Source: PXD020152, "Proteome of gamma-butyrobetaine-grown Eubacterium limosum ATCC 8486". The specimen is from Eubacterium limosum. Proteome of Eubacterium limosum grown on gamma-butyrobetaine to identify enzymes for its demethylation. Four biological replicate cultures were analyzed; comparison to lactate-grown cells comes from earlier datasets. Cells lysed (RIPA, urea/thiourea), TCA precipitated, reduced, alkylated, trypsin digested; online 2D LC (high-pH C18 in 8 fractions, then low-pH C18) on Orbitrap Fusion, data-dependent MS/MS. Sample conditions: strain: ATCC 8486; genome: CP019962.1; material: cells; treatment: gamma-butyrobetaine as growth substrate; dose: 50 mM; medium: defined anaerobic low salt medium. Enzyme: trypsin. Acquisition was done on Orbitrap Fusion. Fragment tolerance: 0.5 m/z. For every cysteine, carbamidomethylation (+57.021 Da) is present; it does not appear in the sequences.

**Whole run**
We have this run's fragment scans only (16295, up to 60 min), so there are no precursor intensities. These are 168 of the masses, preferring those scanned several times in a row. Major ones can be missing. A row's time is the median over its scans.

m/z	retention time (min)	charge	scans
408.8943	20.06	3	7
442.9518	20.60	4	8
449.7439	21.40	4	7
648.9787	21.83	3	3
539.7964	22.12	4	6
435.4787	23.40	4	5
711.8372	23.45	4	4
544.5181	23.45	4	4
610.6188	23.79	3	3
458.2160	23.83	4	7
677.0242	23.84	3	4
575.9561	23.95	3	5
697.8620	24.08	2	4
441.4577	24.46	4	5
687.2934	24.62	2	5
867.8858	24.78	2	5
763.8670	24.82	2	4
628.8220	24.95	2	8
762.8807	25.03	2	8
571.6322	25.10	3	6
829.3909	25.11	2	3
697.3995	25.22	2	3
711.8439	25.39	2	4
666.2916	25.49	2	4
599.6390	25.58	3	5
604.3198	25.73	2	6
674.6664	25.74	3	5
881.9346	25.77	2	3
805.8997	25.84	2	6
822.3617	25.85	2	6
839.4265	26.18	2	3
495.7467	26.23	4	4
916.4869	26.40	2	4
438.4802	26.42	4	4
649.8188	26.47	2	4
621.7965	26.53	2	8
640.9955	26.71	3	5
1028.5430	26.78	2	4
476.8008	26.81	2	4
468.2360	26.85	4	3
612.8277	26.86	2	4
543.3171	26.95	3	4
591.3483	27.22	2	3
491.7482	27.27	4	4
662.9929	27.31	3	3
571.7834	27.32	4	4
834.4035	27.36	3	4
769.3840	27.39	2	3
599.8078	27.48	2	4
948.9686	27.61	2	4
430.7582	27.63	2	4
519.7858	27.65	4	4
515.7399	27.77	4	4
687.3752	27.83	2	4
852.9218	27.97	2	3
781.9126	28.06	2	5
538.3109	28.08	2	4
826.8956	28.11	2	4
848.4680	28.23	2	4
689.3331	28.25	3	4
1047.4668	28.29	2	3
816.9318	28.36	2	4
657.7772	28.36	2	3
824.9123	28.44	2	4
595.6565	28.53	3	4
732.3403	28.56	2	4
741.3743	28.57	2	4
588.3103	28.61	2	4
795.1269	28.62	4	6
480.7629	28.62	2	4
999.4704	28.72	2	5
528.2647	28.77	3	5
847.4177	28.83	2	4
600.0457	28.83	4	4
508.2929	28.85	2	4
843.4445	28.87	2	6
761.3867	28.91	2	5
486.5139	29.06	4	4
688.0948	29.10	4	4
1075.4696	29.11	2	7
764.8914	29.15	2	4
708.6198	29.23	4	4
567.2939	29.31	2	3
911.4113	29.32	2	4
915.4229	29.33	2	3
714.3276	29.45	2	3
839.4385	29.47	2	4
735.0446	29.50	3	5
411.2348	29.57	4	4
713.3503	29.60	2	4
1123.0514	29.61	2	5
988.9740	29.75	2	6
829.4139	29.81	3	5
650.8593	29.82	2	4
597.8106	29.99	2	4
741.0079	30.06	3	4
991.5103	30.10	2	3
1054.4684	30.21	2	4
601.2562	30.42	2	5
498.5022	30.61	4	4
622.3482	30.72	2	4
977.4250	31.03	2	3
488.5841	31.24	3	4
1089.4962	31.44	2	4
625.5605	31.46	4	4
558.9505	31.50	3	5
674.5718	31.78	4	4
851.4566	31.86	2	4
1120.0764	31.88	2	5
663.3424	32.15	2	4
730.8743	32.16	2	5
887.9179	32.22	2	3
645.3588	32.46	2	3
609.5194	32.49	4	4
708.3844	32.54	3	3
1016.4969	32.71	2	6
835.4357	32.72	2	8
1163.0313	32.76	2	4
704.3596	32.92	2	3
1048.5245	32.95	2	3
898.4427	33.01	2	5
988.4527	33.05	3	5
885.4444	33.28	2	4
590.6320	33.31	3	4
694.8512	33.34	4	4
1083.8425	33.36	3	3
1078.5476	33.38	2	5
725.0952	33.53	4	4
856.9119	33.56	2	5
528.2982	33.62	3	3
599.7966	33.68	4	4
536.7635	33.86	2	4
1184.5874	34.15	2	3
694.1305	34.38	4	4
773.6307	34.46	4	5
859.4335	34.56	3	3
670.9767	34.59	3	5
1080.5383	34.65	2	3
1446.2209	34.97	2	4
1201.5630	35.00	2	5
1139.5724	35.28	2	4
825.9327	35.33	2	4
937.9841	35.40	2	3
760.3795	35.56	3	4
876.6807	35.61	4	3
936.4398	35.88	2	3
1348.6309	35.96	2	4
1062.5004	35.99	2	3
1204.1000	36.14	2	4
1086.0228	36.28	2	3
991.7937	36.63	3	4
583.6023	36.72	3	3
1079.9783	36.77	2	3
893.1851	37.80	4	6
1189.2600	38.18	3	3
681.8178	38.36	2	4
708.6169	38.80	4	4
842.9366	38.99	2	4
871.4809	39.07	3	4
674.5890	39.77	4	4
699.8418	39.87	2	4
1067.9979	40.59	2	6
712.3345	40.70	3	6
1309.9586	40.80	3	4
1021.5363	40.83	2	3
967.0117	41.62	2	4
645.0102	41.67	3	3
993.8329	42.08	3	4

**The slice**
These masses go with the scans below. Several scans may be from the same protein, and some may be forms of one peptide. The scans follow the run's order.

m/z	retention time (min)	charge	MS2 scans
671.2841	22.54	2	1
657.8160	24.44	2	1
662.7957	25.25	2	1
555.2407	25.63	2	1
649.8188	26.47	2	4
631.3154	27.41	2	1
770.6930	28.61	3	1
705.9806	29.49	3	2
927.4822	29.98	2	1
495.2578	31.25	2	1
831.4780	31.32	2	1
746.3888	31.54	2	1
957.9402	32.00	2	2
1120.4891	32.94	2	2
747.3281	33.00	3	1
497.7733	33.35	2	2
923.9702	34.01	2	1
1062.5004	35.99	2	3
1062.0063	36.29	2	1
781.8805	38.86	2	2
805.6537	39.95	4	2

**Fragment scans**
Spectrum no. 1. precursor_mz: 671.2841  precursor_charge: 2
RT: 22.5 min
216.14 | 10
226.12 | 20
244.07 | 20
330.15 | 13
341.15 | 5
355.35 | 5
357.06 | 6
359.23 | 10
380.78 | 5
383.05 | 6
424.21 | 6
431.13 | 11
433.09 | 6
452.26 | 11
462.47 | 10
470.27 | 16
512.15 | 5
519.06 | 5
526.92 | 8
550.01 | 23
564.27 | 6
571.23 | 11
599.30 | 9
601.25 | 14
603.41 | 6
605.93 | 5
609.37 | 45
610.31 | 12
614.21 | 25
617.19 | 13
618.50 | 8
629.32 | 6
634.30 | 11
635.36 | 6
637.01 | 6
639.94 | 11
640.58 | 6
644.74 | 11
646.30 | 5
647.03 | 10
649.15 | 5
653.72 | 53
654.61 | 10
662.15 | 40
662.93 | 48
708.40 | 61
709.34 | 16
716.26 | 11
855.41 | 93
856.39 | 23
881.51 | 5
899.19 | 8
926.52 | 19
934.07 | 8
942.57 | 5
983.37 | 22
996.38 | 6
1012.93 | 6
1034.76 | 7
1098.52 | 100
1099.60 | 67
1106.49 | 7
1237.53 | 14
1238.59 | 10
Top candidate: NEN[+0.9840]GAFVM[+15.9949]DEAK, probability 0.99
Protein: 4Fe-4S ferredoxin (B2M23_16020, A0AAC9QWD8)
Peak identities:
ion	m/z
a2+	216.14
b2-H2O+	226.12
b2+	244.07
y3-NH3+	330.15
b3-H2O+	341.15
b3+	359.23
b5-NH3+	470.27
y10++	550.01
y5+	609.37
y5+ iso1	610.31
y11++	614.21
b6-NH3+	617.19
b6+	634.30
b6+ iso1	635.36
precursor-H2O++	662.15
y6+	708.40
y6+ iso1	709.34
b7-NH3+	716.26
y7+	855.41
y7+ iso1	856.39
y8+	926.52
y9+	983.37
y10+	1098.52
y10+ iso1	1099.60
b10-H2O+	1106.49

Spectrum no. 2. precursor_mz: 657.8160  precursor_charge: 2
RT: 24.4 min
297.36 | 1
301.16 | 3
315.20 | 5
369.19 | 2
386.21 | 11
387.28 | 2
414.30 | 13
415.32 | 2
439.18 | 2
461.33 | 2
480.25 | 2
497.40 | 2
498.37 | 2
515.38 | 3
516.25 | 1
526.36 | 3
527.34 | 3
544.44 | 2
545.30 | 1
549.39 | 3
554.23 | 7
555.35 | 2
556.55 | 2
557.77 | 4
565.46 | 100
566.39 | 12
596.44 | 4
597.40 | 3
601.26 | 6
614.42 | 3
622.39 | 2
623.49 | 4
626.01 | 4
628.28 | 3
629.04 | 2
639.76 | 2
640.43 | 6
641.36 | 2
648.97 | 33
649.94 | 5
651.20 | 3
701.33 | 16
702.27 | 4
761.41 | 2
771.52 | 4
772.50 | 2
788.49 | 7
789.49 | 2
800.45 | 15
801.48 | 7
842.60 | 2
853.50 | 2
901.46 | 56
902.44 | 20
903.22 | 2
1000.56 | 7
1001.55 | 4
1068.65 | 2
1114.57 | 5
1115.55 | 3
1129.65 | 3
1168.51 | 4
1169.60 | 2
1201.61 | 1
Top candidate: LSNVTVM[+15.9949]DYEK, probability 0.99
Protein: 4Fe-4S ferredoxin (B2M23_16020, A0AAC9QWD8)
Peak identities:
ion	m/z
b3+	315.20
a4+	386.21
b4+	414.30
b4+ iso1	415.32
y3+	439.18
b5-NH3+	498.37
b5+	515.38
y4+	554.23
y4+ iso1	555.35
y9++	557.77
b6-H2O+	596.44
b6+	614.42
precursor-H2O++	648.97
y5+	701.33
y5+ iso1	702.27
b7+	761.41
y6+	800.45
y6+ iso1	801.48
y7+	901.46
y7+ iso1	902.44
y8+	1000.56
y8+ iso1	1001.55
y9+	1114.57
y9+ iso1	1115.55
b10+	1168.51
b10+ iso1	1169.60

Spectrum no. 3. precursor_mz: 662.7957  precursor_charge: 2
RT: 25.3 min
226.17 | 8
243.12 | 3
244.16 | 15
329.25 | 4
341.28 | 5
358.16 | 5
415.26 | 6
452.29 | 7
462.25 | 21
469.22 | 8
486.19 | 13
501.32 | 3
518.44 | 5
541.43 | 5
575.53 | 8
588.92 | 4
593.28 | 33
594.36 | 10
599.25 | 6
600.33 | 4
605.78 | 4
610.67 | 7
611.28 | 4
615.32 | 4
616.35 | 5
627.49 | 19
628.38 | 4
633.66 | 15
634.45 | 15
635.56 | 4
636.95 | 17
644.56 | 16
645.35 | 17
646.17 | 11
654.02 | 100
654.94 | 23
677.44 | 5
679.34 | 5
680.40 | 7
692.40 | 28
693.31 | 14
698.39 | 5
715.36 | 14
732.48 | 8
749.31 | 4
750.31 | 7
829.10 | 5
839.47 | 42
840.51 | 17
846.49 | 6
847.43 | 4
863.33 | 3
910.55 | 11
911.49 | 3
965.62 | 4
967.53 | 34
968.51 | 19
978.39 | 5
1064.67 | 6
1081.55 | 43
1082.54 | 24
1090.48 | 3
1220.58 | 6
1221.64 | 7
Against scan 1, the neutral mass is about 16.98 Da lighter. The peaks in common include that scan's b2+. Moved by the same mass, divided by the ion's charge: scan 1's y10+ to 1081.55, y10++ to 541.43.
Top candidate: NENGAFVMDEAK, probability 0.99
Protein: 4Fe-4S ferredoxin (B2M23_16020, A0AAC9QWD8)
Peak identities:
ion	m/z
b2-H2O+	226.17
b2+	244.16
y3-H2O+	329.25
b3-NH3+	341.28
b3+	358.16
b4+	415.26
y4+	462.25
b5-NH3+	469.22
b5+	486.19
y10++	541.43
y5+	593.28
y5+ iso1	594.36
b6-H2O+	615.32
b6-NH3+	616.35
precursor-H2O++	654.02
y6+	692.40
y6+ iso1	693.31
b7-NH3+	715.36
b7+	732.48
y7+	839.47
y7+ iso1	840.51
b8-NH3+	846.49
b8-NH3+ iso1	847.43
b8+	863.33
y8+	910.55
y8+ iso1	911.49
y9+	967.53
y9+ iso1	968.51
b9+	978.39
y10+	1081.55
y10+ iso1	1082.54
b10-NH3+	1090.48

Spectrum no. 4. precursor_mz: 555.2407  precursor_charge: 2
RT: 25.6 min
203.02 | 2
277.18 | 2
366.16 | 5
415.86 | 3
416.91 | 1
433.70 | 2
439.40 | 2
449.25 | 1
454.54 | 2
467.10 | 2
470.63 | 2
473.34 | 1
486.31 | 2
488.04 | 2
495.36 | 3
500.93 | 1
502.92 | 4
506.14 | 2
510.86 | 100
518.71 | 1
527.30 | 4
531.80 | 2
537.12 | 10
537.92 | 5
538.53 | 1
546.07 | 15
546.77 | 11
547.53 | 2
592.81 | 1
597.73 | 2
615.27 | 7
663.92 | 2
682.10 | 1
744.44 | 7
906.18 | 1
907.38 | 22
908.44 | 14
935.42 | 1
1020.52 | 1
Top candidate: NNQEEEYLA, probability 0.99
Protein: Uncharacterized protein (ELLFYP34_00113, A0A6N3EQA0)
Peak identities:
ion	m/z
y3+	366.16
b4+	486.31
y4+	495.36
precursor-H2O++	546.07
b5+	615.27
b6+	744.44
b7+	907.38
b7+ iso1	908.44

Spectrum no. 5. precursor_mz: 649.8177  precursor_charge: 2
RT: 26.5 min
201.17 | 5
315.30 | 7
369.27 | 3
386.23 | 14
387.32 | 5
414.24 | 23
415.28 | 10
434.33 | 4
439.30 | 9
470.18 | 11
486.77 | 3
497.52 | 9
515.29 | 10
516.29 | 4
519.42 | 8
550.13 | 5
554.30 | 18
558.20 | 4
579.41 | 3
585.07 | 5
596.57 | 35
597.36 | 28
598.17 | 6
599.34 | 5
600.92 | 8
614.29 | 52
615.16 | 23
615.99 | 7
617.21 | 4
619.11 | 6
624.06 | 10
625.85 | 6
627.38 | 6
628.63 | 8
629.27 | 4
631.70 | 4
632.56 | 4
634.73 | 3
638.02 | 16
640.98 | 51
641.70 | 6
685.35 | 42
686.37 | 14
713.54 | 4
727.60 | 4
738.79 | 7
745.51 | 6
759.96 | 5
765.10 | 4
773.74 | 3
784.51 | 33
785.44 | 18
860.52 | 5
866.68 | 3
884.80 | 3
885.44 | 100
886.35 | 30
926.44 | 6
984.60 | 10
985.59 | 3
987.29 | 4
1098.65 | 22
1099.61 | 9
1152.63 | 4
Compared with scan 2, this peptide measures about 16.00 Da lighter. Recurring here: scan 2's b3+, b4+, b5+, b6+, y3+ and y4+. Moved by the same mass: that scan's b7+ to 745.51, b10+ to 1152.63, y5+ to 685.35, y6+ to 784.51, y7+ to 885.44.
Top candidate: LSNVTVMDYEK, probability 0.99
Protein: 4Fe-4S ferredoxin (B2M23_16020, A0AAC9QWD8)
Peak identities:
ion	m/z
b2+	201.17
b3+	315.30
a4+	386.23
b4+	414.24
y3+	439.30
b5+	515.29
b5+ iso1	516.29
y4+	554.30
b6+	614.29
b6+ iso1	615.16
precursor-H2O++	640.98
y5+	685.35
y5+ iso1	686.37
b7+	745.51
y6+	784.51
y6+ iso1	785.44
b8+	860.52
y7+	885.44
y7+ iso1	886.35
y8+	984.60
y8+ iso1	985.59
y9+	1098.65
y9+ iso1	1099.61
b10+	1152.63

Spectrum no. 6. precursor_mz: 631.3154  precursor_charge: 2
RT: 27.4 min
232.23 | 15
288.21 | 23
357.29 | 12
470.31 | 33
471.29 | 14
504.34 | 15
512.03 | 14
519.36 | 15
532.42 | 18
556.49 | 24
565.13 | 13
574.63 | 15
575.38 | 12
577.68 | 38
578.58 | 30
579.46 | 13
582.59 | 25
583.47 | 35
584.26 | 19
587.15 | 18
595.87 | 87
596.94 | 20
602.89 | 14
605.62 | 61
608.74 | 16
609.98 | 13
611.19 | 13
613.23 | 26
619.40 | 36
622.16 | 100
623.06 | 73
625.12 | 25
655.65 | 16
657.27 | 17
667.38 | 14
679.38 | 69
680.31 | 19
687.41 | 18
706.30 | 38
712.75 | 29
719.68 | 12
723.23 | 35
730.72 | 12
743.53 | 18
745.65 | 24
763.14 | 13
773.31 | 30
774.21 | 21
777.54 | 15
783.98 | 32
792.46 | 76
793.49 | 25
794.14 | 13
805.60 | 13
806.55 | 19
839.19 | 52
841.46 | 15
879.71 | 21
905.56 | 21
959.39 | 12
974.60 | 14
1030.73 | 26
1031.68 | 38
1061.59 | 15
Top candidate: GADILLCDTAGR, probability 0.99
Protein: Signal recognition particle receptor FtsY (ftsY, A0AAC9W3V3)
Peak identities:
ion	m/z
y2+	232.23
b4+	357.29
b5+	470.31
b5+ iso1	471.29
y5+	519.36
b6+	583.47
y11++	602.89
precursor-H2O++	622.16
y6+	679.38
y6+ iso1	680.31
b7+	743.53
y7+	792.46
y7+ iso1	793.49
y8+	905.56

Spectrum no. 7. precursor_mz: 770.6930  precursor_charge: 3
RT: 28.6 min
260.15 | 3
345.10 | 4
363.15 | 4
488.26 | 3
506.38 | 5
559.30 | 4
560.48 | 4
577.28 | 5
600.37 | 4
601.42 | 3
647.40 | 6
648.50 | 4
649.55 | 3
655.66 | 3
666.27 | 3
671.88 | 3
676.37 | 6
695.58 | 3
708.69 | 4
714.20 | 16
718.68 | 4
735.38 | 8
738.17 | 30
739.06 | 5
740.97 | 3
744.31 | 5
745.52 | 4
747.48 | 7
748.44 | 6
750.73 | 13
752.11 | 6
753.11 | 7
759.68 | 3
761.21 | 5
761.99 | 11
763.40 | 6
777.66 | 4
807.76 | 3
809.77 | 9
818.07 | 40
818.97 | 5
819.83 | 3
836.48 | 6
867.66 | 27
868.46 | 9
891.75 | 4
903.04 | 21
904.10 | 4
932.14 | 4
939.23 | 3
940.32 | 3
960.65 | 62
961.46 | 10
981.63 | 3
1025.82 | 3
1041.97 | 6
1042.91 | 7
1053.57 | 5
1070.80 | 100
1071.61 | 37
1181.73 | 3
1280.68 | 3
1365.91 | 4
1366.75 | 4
Top candidate: AVGYDAVCPGNHDFNYGAAALK, probability 0.90
Protein: Trifunctional nucleotide phosphoesterase protein YfkN (B2M23_09045, A0AAC9QTY0)
Peak identities:
ion	m/z
y2+	260.15
b5-H2O+	488.26
b5+	506.38
b6-H2O+	559.30
b6+	577.28
y20+++	714.20
y14++	738.17
b15++	809.77
y15++	818.07
b8+	836.48
y16++	867.66
y17++	903.04
y18++	960.65
y19++	1041.97
y20++	1070.80

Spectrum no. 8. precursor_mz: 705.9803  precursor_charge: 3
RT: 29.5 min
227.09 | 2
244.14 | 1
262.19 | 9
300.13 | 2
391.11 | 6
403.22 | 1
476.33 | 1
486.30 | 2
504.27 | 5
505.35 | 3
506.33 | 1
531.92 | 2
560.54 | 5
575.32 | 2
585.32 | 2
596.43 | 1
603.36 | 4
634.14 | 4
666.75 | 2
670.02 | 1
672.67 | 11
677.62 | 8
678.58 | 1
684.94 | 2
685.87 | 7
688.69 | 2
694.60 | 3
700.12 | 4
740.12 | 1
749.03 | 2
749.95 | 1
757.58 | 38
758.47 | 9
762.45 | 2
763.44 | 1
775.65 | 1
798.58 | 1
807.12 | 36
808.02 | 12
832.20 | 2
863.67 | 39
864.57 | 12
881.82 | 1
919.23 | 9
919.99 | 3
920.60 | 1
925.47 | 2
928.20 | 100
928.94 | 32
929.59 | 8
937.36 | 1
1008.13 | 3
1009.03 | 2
Top candidate: TCELVCSFGHYQEFNPK, probability 0.99
Protein: 4Fe-4S ferredoxin (B2M23_16020, A0AAC9QWD8)
Peak identities:
ion	m/z
b2+	262.19
b3+	391.11
b4-H2O+	486.30
b4+	504.27
y8++	531.92
y9++	560.54
b5-H2O+	585.32
b5+	603.36
y10++	634.14
y16+++	672.67
y11++	677.62
precursor-H2O+++	700.12
y12++	757.58
y13++	807.12
y14++	863.67
y15-H2O++	919.23
y15++	928.20
y16++	1008.13

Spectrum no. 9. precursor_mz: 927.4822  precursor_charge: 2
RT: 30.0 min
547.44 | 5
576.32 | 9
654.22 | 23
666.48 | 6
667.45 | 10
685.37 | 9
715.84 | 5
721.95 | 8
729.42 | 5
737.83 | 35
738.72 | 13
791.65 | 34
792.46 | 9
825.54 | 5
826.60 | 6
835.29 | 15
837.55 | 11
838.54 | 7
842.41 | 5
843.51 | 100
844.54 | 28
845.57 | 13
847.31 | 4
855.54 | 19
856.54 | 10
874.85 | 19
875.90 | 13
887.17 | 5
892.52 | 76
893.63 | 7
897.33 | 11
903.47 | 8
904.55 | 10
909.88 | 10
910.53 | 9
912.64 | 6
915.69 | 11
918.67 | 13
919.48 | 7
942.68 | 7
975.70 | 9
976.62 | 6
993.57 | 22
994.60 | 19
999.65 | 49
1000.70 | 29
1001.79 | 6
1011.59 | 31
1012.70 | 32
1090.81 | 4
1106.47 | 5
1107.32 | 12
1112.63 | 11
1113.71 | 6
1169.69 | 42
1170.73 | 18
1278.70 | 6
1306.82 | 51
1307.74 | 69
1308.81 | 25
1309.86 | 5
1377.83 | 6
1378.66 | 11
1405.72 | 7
Top candidate: GQSPESVGIGVPGIVSADGK, probability 0.90
Protein: Glucokinase (B2M23_02045, A0AAC9W133)
Peak identities:
ion	m/z
y6+	576.32
b7-H2O+	667.45
b7+	685.37
y8-NH3+	729.42
y17++	791.65
y9-H2O+	825.54
y18++	835.29
b9-H2O+	837.55
y9+	843.51
y9+ iso1	844.54
b9+	855.54
b9+ iso1	856.54
b10+	912.64
precursor-H2O++	918.67
y10+	942.68
b11-H2O+	993.57
y11+	999.65
y11+ iso1	1000.70
b11+	1011.59
y12+	1112.63
y12+ iso1	1113.71
y13+	1169.69
y13+ iso1	1170.73
b14+	1278.70
b15+	1377.83

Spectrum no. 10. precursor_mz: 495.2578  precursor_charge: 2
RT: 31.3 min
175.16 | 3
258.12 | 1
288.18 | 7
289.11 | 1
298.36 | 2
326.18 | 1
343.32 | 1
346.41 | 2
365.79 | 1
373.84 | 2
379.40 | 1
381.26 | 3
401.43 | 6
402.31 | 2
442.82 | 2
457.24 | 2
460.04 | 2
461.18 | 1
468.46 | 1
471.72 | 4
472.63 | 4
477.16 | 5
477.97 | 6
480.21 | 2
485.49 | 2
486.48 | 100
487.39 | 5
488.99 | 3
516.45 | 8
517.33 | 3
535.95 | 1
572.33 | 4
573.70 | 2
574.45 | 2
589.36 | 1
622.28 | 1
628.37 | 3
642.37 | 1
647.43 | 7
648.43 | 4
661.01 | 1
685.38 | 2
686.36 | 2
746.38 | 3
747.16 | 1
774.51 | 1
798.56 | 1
Top candidate: QDVMDLLR, probability 0.99
Protein: Signal recognition particle receptor FtsY (ftsY, A0AAC9W3V3)
Peak identities:
ion	m/z
y1+	175.16
y2+	288.18
y3+	401.43
y3+ iso1	402.31
b4-NH3+	457.24
precursor-H2O++	486.48
y4+	516.45
y4+ iso1	517.33
b5-NH3+	572.33
y5+	647.43
y5+ iso1	648.43
y6+	746.38

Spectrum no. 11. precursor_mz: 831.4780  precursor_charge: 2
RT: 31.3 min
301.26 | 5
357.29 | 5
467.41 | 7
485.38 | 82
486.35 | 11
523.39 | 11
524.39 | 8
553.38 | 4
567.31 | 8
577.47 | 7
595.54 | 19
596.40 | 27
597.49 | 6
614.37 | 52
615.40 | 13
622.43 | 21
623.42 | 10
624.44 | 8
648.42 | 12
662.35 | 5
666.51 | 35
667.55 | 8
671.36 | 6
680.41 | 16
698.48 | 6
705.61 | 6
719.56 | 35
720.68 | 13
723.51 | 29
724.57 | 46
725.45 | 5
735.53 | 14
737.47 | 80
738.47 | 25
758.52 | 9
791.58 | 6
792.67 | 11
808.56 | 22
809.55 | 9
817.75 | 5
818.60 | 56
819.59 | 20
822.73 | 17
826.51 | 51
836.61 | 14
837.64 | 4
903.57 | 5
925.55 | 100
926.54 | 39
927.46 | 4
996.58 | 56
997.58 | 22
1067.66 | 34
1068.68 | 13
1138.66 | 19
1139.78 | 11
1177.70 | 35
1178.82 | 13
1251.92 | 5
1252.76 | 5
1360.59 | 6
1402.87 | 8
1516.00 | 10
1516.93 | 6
Top candidate: LTPVLAAAVPDEPGALK, probability 0.99
Protein: Acetolactate synthase (B2M23_11520, A0A6N3FA18)
Peak identities:
ion	m/z
y5-H2O+	467.41
y5+	485.38
y5+ iso1	486.35
b5+	524.39
a6+	567.31
b6-H2O+	577.47
b6+	595.54
y6-H2O+	596.40
y6-H2O+ iso1	597.49
y6+	614.37
y6+ iso1	615.40
b7-H2O+	648.42
b7+	666.51
b7+ iso1	667.55
b8-H2O+	719.56
b8-H2O+ iso1	720.68
y15++	724.57
b8+	737.47
b8+ iso1	738.47
a9+ or y8-H2O+	808.56
b9-H2O+	818.60
b9-H2O+ iso1	819.59
precursor-H2O++	822.73
y8+	826.51
b9+	836.61
b9+ iso1	837.64
y9+	925.55
y9+ iso1	926.54
y10+	996.58
y10+ iso1	997.58
y11+	1067.66
y11+ iso1	1068.68
y12+	1138.66
y12+ iso1	1139.78
b12+	1177.70
b12+ iso1	1178.82
b15+	1402.87
b16+	1516.00
b16+ iso1	1516.93

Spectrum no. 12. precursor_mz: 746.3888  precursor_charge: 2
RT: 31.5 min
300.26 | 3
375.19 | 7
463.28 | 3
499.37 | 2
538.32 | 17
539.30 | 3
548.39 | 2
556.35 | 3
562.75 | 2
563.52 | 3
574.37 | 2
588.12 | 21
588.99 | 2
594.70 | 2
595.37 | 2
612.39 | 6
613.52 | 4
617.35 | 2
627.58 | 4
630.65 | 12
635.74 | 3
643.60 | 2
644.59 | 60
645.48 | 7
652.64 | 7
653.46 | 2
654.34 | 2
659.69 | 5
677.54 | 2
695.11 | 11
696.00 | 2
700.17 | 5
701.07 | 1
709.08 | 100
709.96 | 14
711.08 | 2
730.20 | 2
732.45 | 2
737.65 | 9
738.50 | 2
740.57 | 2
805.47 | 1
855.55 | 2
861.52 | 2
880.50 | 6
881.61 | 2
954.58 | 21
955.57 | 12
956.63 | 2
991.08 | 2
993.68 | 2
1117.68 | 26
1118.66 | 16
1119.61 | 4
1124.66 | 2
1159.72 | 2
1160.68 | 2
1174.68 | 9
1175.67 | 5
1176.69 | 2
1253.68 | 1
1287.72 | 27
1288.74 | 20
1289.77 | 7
Top candidate: AIADQLKDVYGLEG, probability 0.99
Protein: 4Fe-4S ferredoxin (B2M23_16020, A0AAC9QWD8)
Peak identities:
ion	m/z
y3-H2O+	300.26
y4+	375.19
y5+	538.32
y5+ iso1	539.30
b11++	588.12
b6-NH3+	595.37
b6+	612.39
b12++	644.59
y12++	654.34
b13++	709.08
precursor-H2O++	737.65
b8+	855.55
y8+	880.50
y8+ iso1	881.61
b9+	954.58
b9+ iso1	955.57
y9+	993.68
b10+	1117.68
b10+ iso1	1118.66
b11+	1174.68
b11+ iso1	1175.67
b12+	1287.72
b12+ iso1	1288.74

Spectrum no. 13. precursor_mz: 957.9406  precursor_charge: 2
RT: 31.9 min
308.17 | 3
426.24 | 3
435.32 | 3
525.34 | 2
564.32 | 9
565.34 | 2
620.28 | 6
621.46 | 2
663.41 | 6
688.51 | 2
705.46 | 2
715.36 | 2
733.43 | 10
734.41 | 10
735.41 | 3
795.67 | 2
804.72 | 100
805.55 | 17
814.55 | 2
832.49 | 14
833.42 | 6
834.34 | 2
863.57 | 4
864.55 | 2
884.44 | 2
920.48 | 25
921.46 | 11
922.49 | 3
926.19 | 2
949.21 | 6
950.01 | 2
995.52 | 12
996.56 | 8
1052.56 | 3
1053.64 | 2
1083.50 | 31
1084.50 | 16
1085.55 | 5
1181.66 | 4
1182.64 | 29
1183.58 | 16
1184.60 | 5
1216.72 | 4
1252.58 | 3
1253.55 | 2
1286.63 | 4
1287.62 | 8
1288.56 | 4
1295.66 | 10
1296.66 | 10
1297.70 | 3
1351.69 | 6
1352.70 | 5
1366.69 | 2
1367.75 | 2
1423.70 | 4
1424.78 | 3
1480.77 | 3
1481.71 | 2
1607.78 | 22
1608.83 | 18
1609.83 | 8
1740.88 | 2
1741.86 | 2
Top candidate: FCPSGAIVYGEAVEMER, probability 0.99
Protein: 4Fe-4S ferredoxin (B2M23_16020, A0AAC9QWD8)
Peak identities:
ion	m/z
b2+	308.17
y3+	435.32
y4+	564.32
y4+ iso1	565.34
b6+	620.28
b6+ iso1	621.46
y5+	663.41
b7-H2O+	715.36
b7+	733.43
y6+	734.41
y6+ iso1	735.41
y15++	804.72
b8+	832.49
b8+ iso1	833.42
y7+	863.57
y7+ iso1	864.55
y8+	920.48
y8+ iso1	921.46
precursor-H2O++	949.21
b9+	995.52
b9+ iso1	996.56
b10+	1052.56
b10+ iso1	1053.64
y9+	1083.50
y9+ iso1	1084.50
b11+	1181.66
y10+	1182.64
y10+ iso1	1183.58
b12+	1252.58
b12+ iso1	1253.55
y11+	1295.66
y11+ iso1	1296.66
b13+	1351.69
b13+ iso1	1352.70
y12+	1366.69
y12+ iso1	1367.75
y13+	1423.70
y13+ iso1	1424.78
b14+	1480.77
b14+ iso1	1481.71
y15+	1607.78
y15+ iso1	1608.83
b16+	1740.88
b16+ iso1	1741.86

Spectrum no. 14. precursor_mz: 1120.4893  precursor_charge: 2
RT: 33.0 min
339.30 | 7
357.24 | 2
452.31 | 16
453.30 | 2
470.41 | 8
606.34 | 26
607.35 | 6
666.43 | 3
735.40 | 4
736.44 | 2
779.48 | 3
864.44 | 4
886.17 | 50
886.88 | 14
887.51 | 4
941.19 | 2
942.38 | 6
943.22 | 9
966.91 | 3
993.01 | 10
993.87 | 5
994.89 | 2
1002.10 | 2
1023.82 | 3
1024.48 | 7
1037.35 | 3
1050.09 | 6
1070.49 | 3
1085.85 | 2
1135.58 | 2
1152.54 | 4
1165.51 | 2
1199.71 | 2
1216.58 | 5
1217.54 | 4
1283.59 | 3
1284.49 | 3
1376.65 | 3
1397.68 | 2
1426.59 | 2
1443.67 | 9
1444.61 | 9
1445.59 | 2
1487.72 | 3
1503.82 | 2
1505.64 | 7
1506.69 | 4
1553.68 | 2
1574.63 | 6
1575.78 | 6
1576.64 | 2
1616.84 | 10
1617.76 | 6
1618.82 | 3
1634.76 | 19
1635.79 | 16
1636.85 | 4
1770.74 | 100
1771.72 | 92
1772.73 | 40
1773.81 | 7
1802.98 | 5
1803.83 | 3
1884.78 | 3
Top candidate: AAITIPVMCMQCEEPACMK, probability 0.99
Protein: 4Fe-4S ferredoxin (B2M23_16020, A0AAC9QWD8)
Peak identities:
ion	m/z
b4-H2O+	339.30
b4+	357.24
b5-H2O+	452.31
b5+	470.41
y5+	606.34
y5+ iso1	607.35
b7+	666.43
y6+	735.40
b8-H2O+	779.48
y7+	864.44
y14++	886.17
y15++	942.38
y16++	993.01
y8+	1024.48
b10-H2O+	1070.49
y9-NH3+	1135.58
y9+	1152.54
b11-NH3+	1199.71
b11+	1216.58
b11+ iso1	1217.54
y10+	1283.59
b12+	1376.65
y11-NH3+	1426.59
y11+	1443.67
y11+ iso1	1444.61
b13-H2O+	1487.72
b13+	1505.64
b13+ iso1	1506.69
y12+	1574.63
y12+ iso1	1575.78
b14-H2O+	1616.84
b14+	1634.76
b14+ iso1	1635.79
y14+	1770.74
y14+ iso1	1771.72
b16+	1802.98
b16+ iso1	1803.83

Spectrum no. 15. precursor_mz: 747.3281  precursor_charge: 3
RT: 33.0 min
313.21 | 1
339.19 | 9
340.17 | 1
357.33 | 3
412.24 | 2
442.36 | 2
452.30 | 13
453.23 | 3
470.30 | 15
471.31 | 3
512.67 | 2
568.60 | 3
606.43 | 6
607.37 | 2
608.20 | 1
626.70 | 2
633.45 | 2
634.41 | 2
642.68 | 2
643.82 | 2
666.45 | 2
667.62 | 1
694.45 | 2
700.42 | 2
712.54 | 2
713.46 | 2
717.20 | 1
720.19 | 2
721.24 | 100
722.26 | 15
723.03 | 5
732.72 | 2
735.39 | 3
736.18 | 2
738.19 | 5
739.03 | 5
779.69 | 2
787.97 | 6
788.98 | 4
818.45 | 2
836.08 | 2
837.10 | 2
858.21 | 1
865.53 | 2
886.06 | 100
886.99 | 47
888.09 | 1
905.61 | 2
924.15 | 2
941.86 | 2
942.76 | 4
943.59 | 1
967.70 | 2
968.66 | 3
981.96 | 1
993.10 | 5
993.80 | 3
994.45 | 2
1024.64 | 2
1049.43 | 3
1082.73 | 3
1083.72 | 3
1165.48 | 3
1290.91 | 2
The same neutral mass as scan 14, in a different charge state and at about the same time. Shared peaks include that scan's b4+, b5+, b7+, y5+, y6+, y14++, y15++ and y16++.
Top candidate: AAITIPVMCMQCEEPACMK, probability 0.99
Protein: 4Fe-4S ferredoxin (B2M23_16020, A0AAC9QWD8)
Peak identities:
ion	m/z
b4-H2O+	339.19
b4+	357.33
b5-H2O+	452.30
b5-H2O+ iso1	453.23
b5+	470.30
b5+ iso1	471.31
y5+	606.43
y5+ iso1	607.37
b7+	666.45
b7+ iso1	667.62
y6+	735.39
y12++	787.97
y14++	886.06
y15++	942.76
y16++	993.10
y17++	1049.43

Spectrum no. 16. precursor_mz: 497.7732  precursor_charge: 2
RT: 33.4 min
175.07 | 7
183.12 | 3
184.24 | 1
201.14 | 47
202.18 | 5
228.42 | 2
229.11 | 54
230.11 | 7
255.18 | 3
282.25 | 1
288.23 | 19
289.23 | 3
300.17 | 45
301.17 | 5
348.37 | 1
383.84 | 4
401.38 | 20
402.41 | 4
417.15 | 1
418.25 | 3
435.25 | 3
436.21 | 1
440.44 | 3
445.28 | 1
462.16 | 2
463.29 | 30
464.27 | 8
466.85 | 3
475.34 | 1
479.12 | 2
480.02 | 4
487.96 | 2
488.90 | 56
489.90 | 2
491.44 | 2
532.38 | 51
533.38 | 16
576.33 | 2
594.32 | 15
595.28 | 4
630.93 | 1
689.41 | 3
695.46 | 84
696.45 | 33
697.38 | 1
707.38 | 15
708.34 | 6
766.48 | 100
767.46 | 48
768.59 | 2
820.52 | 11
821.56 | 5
Top candidate: DLAYMILR, probability 0.99
Protein: Acetolactate synthase (B2M23_11520, A0A6N3FA18)
Peak identities:
ion	m/z
y1+	175.07
a2+	201.14
b2+	229.11
y2+	288.23
b3+	300.17
y6++	383.84
y3+	401.38
y3+ iso1	402.41
a4+	435.25
y7++	440.44
b4-H2O+	445.28
b4+	463.29
b4+ iso1	464.27
precursor-H2O++	488.90
y4+	532.38
y4+ iso1	533.38
b5-H2O+	576.33
b5+	594.32
b5+ iso1	595.28
b6-H2O+	689.41
y5+	695.46
y5+ iso1	696.45
b6+	707.38
b6+ iso1	708.34
y6+	766.48
y6+ iso1	767.46
b7+	820.52
b7+ iso1	821.56

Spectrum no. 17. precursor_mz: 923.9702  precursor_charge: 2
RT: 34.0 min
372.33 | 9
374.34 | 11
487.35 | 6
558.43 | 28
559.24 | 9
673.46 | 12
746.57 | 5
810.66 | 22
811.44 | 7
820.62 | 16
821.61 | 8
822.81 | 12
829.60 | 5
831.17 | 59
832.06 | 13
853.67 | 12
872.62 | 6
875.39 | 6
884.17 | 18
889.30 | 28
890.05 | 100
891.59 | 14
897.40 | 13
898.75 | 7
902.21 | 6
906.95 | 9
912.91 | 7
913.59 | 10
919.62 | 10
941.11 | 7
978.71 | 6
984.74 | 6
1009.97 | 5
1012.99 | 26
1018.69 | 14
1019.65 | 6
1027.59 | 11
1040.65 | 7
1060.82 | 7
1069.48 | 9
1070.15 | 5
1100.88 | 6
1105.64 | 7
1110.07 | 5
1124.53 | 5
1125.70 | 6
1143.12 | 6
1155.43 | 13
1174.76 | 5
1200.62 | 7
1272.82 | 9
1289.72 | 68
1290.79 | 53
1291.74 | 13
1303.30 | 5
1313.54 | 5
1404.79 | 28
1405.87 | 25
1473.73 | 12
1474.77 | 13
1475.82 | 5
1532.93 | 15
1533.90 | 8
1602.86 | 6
Top candidate: SVQGADPSSVVFDAIGAAR, probability 0.99
Protein: Signal recognition particle receptor FtsY (ftsY, A0AAC9W3V3)
Peak identities:
ion	m/z
b4+	372.33
y4+	374.34
y5+	487.35
y6+ or b6+	558.43
y7+	673.46
y8+	820.62
y8+ iso1	821.61
b9+	829.60
y17++	831.17
y9+	919.62
y10+	1018.69
y10+ iso1	1019.65
b11+	1027.59
y11+	1105.64
y13+ or b13+	1289.72
y14+	1404.79
y14+ iso1	1405.87
b15+	1473.73
b15+ iso1	1474.77
y16+	1532.93
y16+ iso1	1533.90

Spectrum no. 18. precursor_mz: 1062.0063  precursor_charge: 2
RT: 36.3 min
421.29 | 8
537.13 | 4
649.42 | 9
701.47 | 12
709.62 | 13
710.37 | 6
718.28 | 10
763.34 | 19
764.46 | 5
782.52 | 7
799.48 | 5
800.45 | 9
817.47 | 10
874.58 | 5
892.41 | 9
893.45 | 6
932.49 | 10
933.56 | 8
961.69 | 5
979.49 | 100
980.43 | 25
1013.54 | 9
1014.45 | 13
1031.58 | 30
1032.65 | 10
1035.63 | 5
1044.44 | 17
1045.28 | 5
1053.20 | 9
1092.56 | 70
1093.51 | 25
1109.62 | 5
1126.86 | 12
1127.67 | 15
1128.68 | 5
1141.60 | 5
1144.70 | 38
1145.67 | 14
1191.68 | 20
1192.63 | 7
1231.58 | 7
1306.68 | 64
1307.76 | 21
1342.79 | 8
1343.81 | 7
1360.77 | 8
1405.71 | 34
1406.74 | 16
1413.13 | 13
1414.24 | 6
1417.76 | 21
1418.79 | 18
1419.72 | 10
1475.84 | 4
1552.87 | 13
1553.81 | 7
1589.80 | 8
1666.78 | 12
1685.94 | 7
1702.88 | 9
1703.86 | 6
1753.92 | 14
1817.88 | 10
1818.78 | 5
Top candidate: AGQLSNFVDVLSENDIDMR, probability 0.99
Protein: Acetolactate synthase (B2M23_11520, A0A6N3FA18)
Peak identities:
ion	m/z
y3+	421.29
y5+	649.42
b7-NH3+	701.47
b7+	718.28
y6+	763.34
y6+ iso1	764.46
b8-H2O+	799.48
b8-NH3+	800.45
b8+	817.47
y7-H2O+	874.58
y7+	892.41
y7+ iso1	893.45
b9+	932.49
y8+	979.49
y8+ iso1	980.43
b10-H2O+	1013.54
b10+	1031.58
b10+ iso1	1032.65
precursor-H2O++	1053.20
y9+	1092.56
y9+ iso1	1093.51
b11-NH3+	1127.67
b11-NH3+ iso1	1128.68
b11+	1144.70
b11+ iso1	1145.67
y10+	1191.68
y10+ iso1	1192.63
b12+	1231.58
y11+	1306.68
y11+ iso1	1307.76
b13-H2O+	1342.79
b13+	1360.77
y12+	1405.71
y12+ iso1	1406.74
y13+	1552.87
y13+ iso1	1553.81
b15+	1589.80
y14+	1666.78
b16-NH3+	1685.94
b16+	1702.88
b16+ iso1	1703.86
y15+	1753.92
b17+	1817.88
b17+ iso1	1818.78

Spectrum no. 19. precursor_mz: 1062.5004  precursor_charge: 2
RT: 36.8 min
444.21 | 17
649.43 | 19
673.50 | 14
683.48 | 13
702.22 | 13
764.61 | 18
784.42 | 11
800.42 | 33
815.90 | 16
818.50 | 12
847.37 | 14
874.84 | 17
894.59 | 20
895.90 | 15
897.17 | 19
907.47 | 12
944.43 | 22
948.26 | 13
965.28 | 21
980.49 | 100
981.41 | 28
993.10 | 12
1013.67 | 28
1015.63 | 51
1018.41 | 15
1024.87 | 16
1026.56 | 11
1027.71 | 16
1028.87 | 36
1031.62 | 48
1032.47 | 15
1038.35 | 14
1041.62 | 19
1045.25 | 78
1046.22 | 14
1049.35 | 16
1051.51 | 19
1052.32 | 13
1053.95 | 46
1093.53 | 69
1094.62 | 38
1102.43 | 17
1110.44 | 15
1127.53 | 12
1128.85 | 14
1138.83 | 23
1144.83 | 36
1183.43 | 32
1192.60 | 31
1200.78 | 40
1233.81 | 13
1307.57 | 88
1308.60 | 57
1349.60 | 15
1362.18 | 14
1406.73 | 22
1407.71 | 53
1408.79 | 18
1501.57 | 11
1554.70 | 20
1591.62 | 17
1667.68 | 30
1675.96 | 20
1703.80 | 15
Against scan 18, the neutral mass is about 0.99 Da heavier. Shared peaks include that scan's b10+, b11+ and y5+.
Top candidate: AGQLSNFVDVLSEN[+0.9840]DIDMR, probability 0.98
Protein: Acetolactate synthase (B2M23_11520, A0A6N3FA18)
Peak identities:
ion	m/z
y5+	649.43
b8-NH3+	800.42
y8+	980.49
y8+ iso1	981.41
b10+	1031.62
b10+ iso1	1032.47
precursor-H2O++	1053.95
y9+	1093.53
y9+ iso1	1094.62
b11+	1144.83
y10+	1192.60
y11+	1307.57
y11+ iso1	1308.60
y12+	1406.73
y14+	1667.68
b16+	1703.80

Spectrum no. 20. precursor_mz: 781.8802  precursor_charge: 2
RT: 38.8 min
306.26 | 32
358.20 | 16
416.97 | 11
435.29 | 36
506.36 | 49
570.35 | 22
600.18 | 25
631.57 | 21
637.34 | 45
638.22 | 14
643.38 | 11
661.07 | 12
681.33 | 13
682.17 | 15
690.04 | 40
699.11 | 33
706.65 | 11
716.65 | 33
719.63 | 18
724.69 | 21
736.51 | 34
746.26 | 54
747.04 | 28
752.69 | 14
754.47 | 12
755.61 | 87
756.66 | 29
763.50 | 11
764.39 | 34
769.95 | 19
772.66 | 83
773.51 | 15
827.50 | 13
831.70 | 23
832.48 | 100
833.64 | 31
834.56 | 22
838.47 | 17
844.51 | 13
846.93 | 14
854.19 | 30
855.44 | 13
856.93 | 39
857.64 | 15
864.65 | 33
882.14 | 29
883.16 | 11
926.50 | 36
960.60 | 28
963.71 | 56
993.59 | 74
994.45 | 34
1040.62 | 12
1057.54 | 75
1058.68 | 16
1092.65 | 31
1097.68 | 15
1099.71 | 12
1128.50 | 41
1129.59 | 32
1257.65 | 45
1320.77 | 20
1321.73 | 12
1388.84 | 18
Top candidate: IEDLVEQVMAEMR, probability 0.99
Protein: Glucokinase (B2M23_02045, A0AAC9W133)
Peak identities:
ion	m/z
y2+	306.26
b3+	358.20
y3+	435.29
y4+	506.36
b5+	570.35
y5+	637.34
y5+ iso1	638.22
y11++	661.07
b6-H2O+	681.33
y6+	736.51
precursor-H2O++	772.66
b7+	827.50
y7+	864.65
b8+	926.50
y8+	993.59
y8+ iso1	994.45
b9-NH3+	1040.62
b9+	1057.54
b9+ iso1	1058.68
y9+	1092.65
b10+	1128.50
b10+ iso1	1129.59
b11+	1257.65
y11+	1320.77
y11+ iso1	1321.73
b12+	1388.84

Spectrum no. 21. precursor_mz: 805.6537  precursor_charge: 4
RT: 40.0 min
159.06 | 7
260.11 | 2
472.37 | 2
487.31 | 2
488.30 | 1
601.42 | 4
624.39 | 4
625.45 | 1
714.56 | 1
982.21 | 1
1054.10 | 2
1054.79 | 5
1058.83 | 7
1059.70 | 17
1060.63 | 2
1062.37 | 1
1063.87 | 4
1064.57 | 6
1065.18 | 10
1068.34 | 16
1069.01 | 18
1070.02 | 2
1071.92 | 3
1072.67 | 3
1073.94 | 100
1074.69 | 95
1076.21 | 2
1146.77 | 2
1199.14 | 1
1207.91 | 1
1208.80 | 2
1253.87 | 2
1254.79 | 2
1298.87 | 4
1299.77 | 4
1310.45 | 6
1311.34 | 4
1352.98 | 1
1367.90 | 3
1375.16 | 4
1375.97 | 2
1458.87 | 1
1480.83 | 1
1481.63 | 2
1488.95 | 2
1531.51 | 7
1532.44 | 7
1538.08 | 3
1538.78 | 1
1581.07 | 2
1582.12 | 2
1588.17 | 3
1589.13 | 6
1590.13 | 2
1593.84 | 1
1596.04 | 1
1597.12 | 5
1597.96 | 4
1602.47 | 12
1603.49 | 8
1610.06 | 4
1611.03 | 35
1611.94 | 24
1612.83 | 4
Top candidate: no reliable match

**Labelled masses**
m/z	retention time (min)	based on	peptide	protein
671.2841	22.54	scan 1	NEN[+0.9840]GAFVM[+15.9949]DEAK	4Fe-4S ferredoxin (A0AAC9QWD8)
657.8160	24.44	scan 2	LSNVTVM[+15.9949]DYEK	4Fe-4S ferredoxin (A0AAC9QWD8)
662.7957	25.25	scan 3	NENGAFVMDEAK	4Fe-4S ferredoxin (A0AAC9QWD8)
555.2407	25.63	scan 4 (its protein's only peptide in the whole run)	NNQEEEYLA	Uncharacterized protein (A0A6N3EQA0) (rests on one peptide)
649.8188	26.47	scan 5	LSNVTVMDYEK	4Fe-4S ferredoxin (A0AAC9QWD8)
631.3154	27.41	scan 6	GADILLCDTAGR	ftsY
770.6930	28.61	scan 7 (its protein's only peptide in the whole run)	AVGYDAVCPGNHDFNYGAAALK	Trifunctional nucleotide phosphoesterase protein YfkN (A0AAC9QTY0) (rests on one peptide)
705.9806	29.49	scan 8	TCELVCSFGHYQEFNPK	4Fe-4S ferredoxin (A0AAC9QWD8)
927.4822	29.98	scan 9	GQSPESVGIGVPGIVSADGK	Glucokinase (A0AAC9W133)
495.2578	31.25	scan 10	QDVMDLLR	ftsY
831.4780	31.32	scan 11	LTPVLAAAVPDEPGALK	Acetolactate synthase (A0A6N3FA18)
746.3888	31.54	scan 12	AIADQLKDVYGLEG	4Fe-4S ferredoxin (A0AAC9QWD8)
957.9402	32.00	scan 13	FCPSGAIVYGEAVEMER	4Fe-4S ferredoxin (A0AAC9QWD8)
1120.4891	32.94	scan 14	AAITIPVMCMQCEEPACMK	4Fe-4S ferredoxin (A0AAC9QWD8)
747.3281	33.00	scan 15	AAITIPVMCMQCEEPACMK	4Fe-4S ferredoxin (A0AAC9QWD8)
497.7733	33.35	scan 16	DLAYMILR	Acetolactate synthase (A0A6N3FA18)
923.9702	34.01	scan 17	SVQGADPSSVVFDAIGAAR	ftsY
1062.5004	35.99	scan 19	AGQLSNFVDVLSEN[+0.9840]DIDMR	Acetolactate synthase (A0A6N3FA18)
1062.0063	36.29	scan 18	AGQLSNFVDVLSENDIDMR	Acetolactate synthase (A0A6N3FA18)
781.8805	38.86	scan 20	IEDLVEQVMAEMR	Glucokinase (A0AAC9W133)
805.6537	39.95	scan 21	unknown	-

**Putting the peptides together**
- Scans 1, 2, 3, 5, 8, 12, 13, 14 and 15: 6 peptides of 4Fe-4S ferredoxin (B2M23_16020, A0AAC9QWD8). These scans cover residues 17-63, 73-84, 124-140 and 143-156 of its 156 residues.
- Scans 6, 10 and 17: 3 peptides of Signal recognition particle receptor FtsY (ftsY, A0AAC9W3V3). These scans cover residues 76-83, 161-179 and 182-193 of its 311 residues.
- Scans 9 and 20: 2 peptides of Glucokinase (B2M23_02045, A0AAC9W133). These scans cover residues 44-76 of its 315 residues.
- Scans 11, 16, 18 and 19: 3 peptides of Acetolactate synthase (B2M23_11520, A0A6N3FA18). These scans cover residues 14-32, 68-84 and 109-116 of its 143 residues.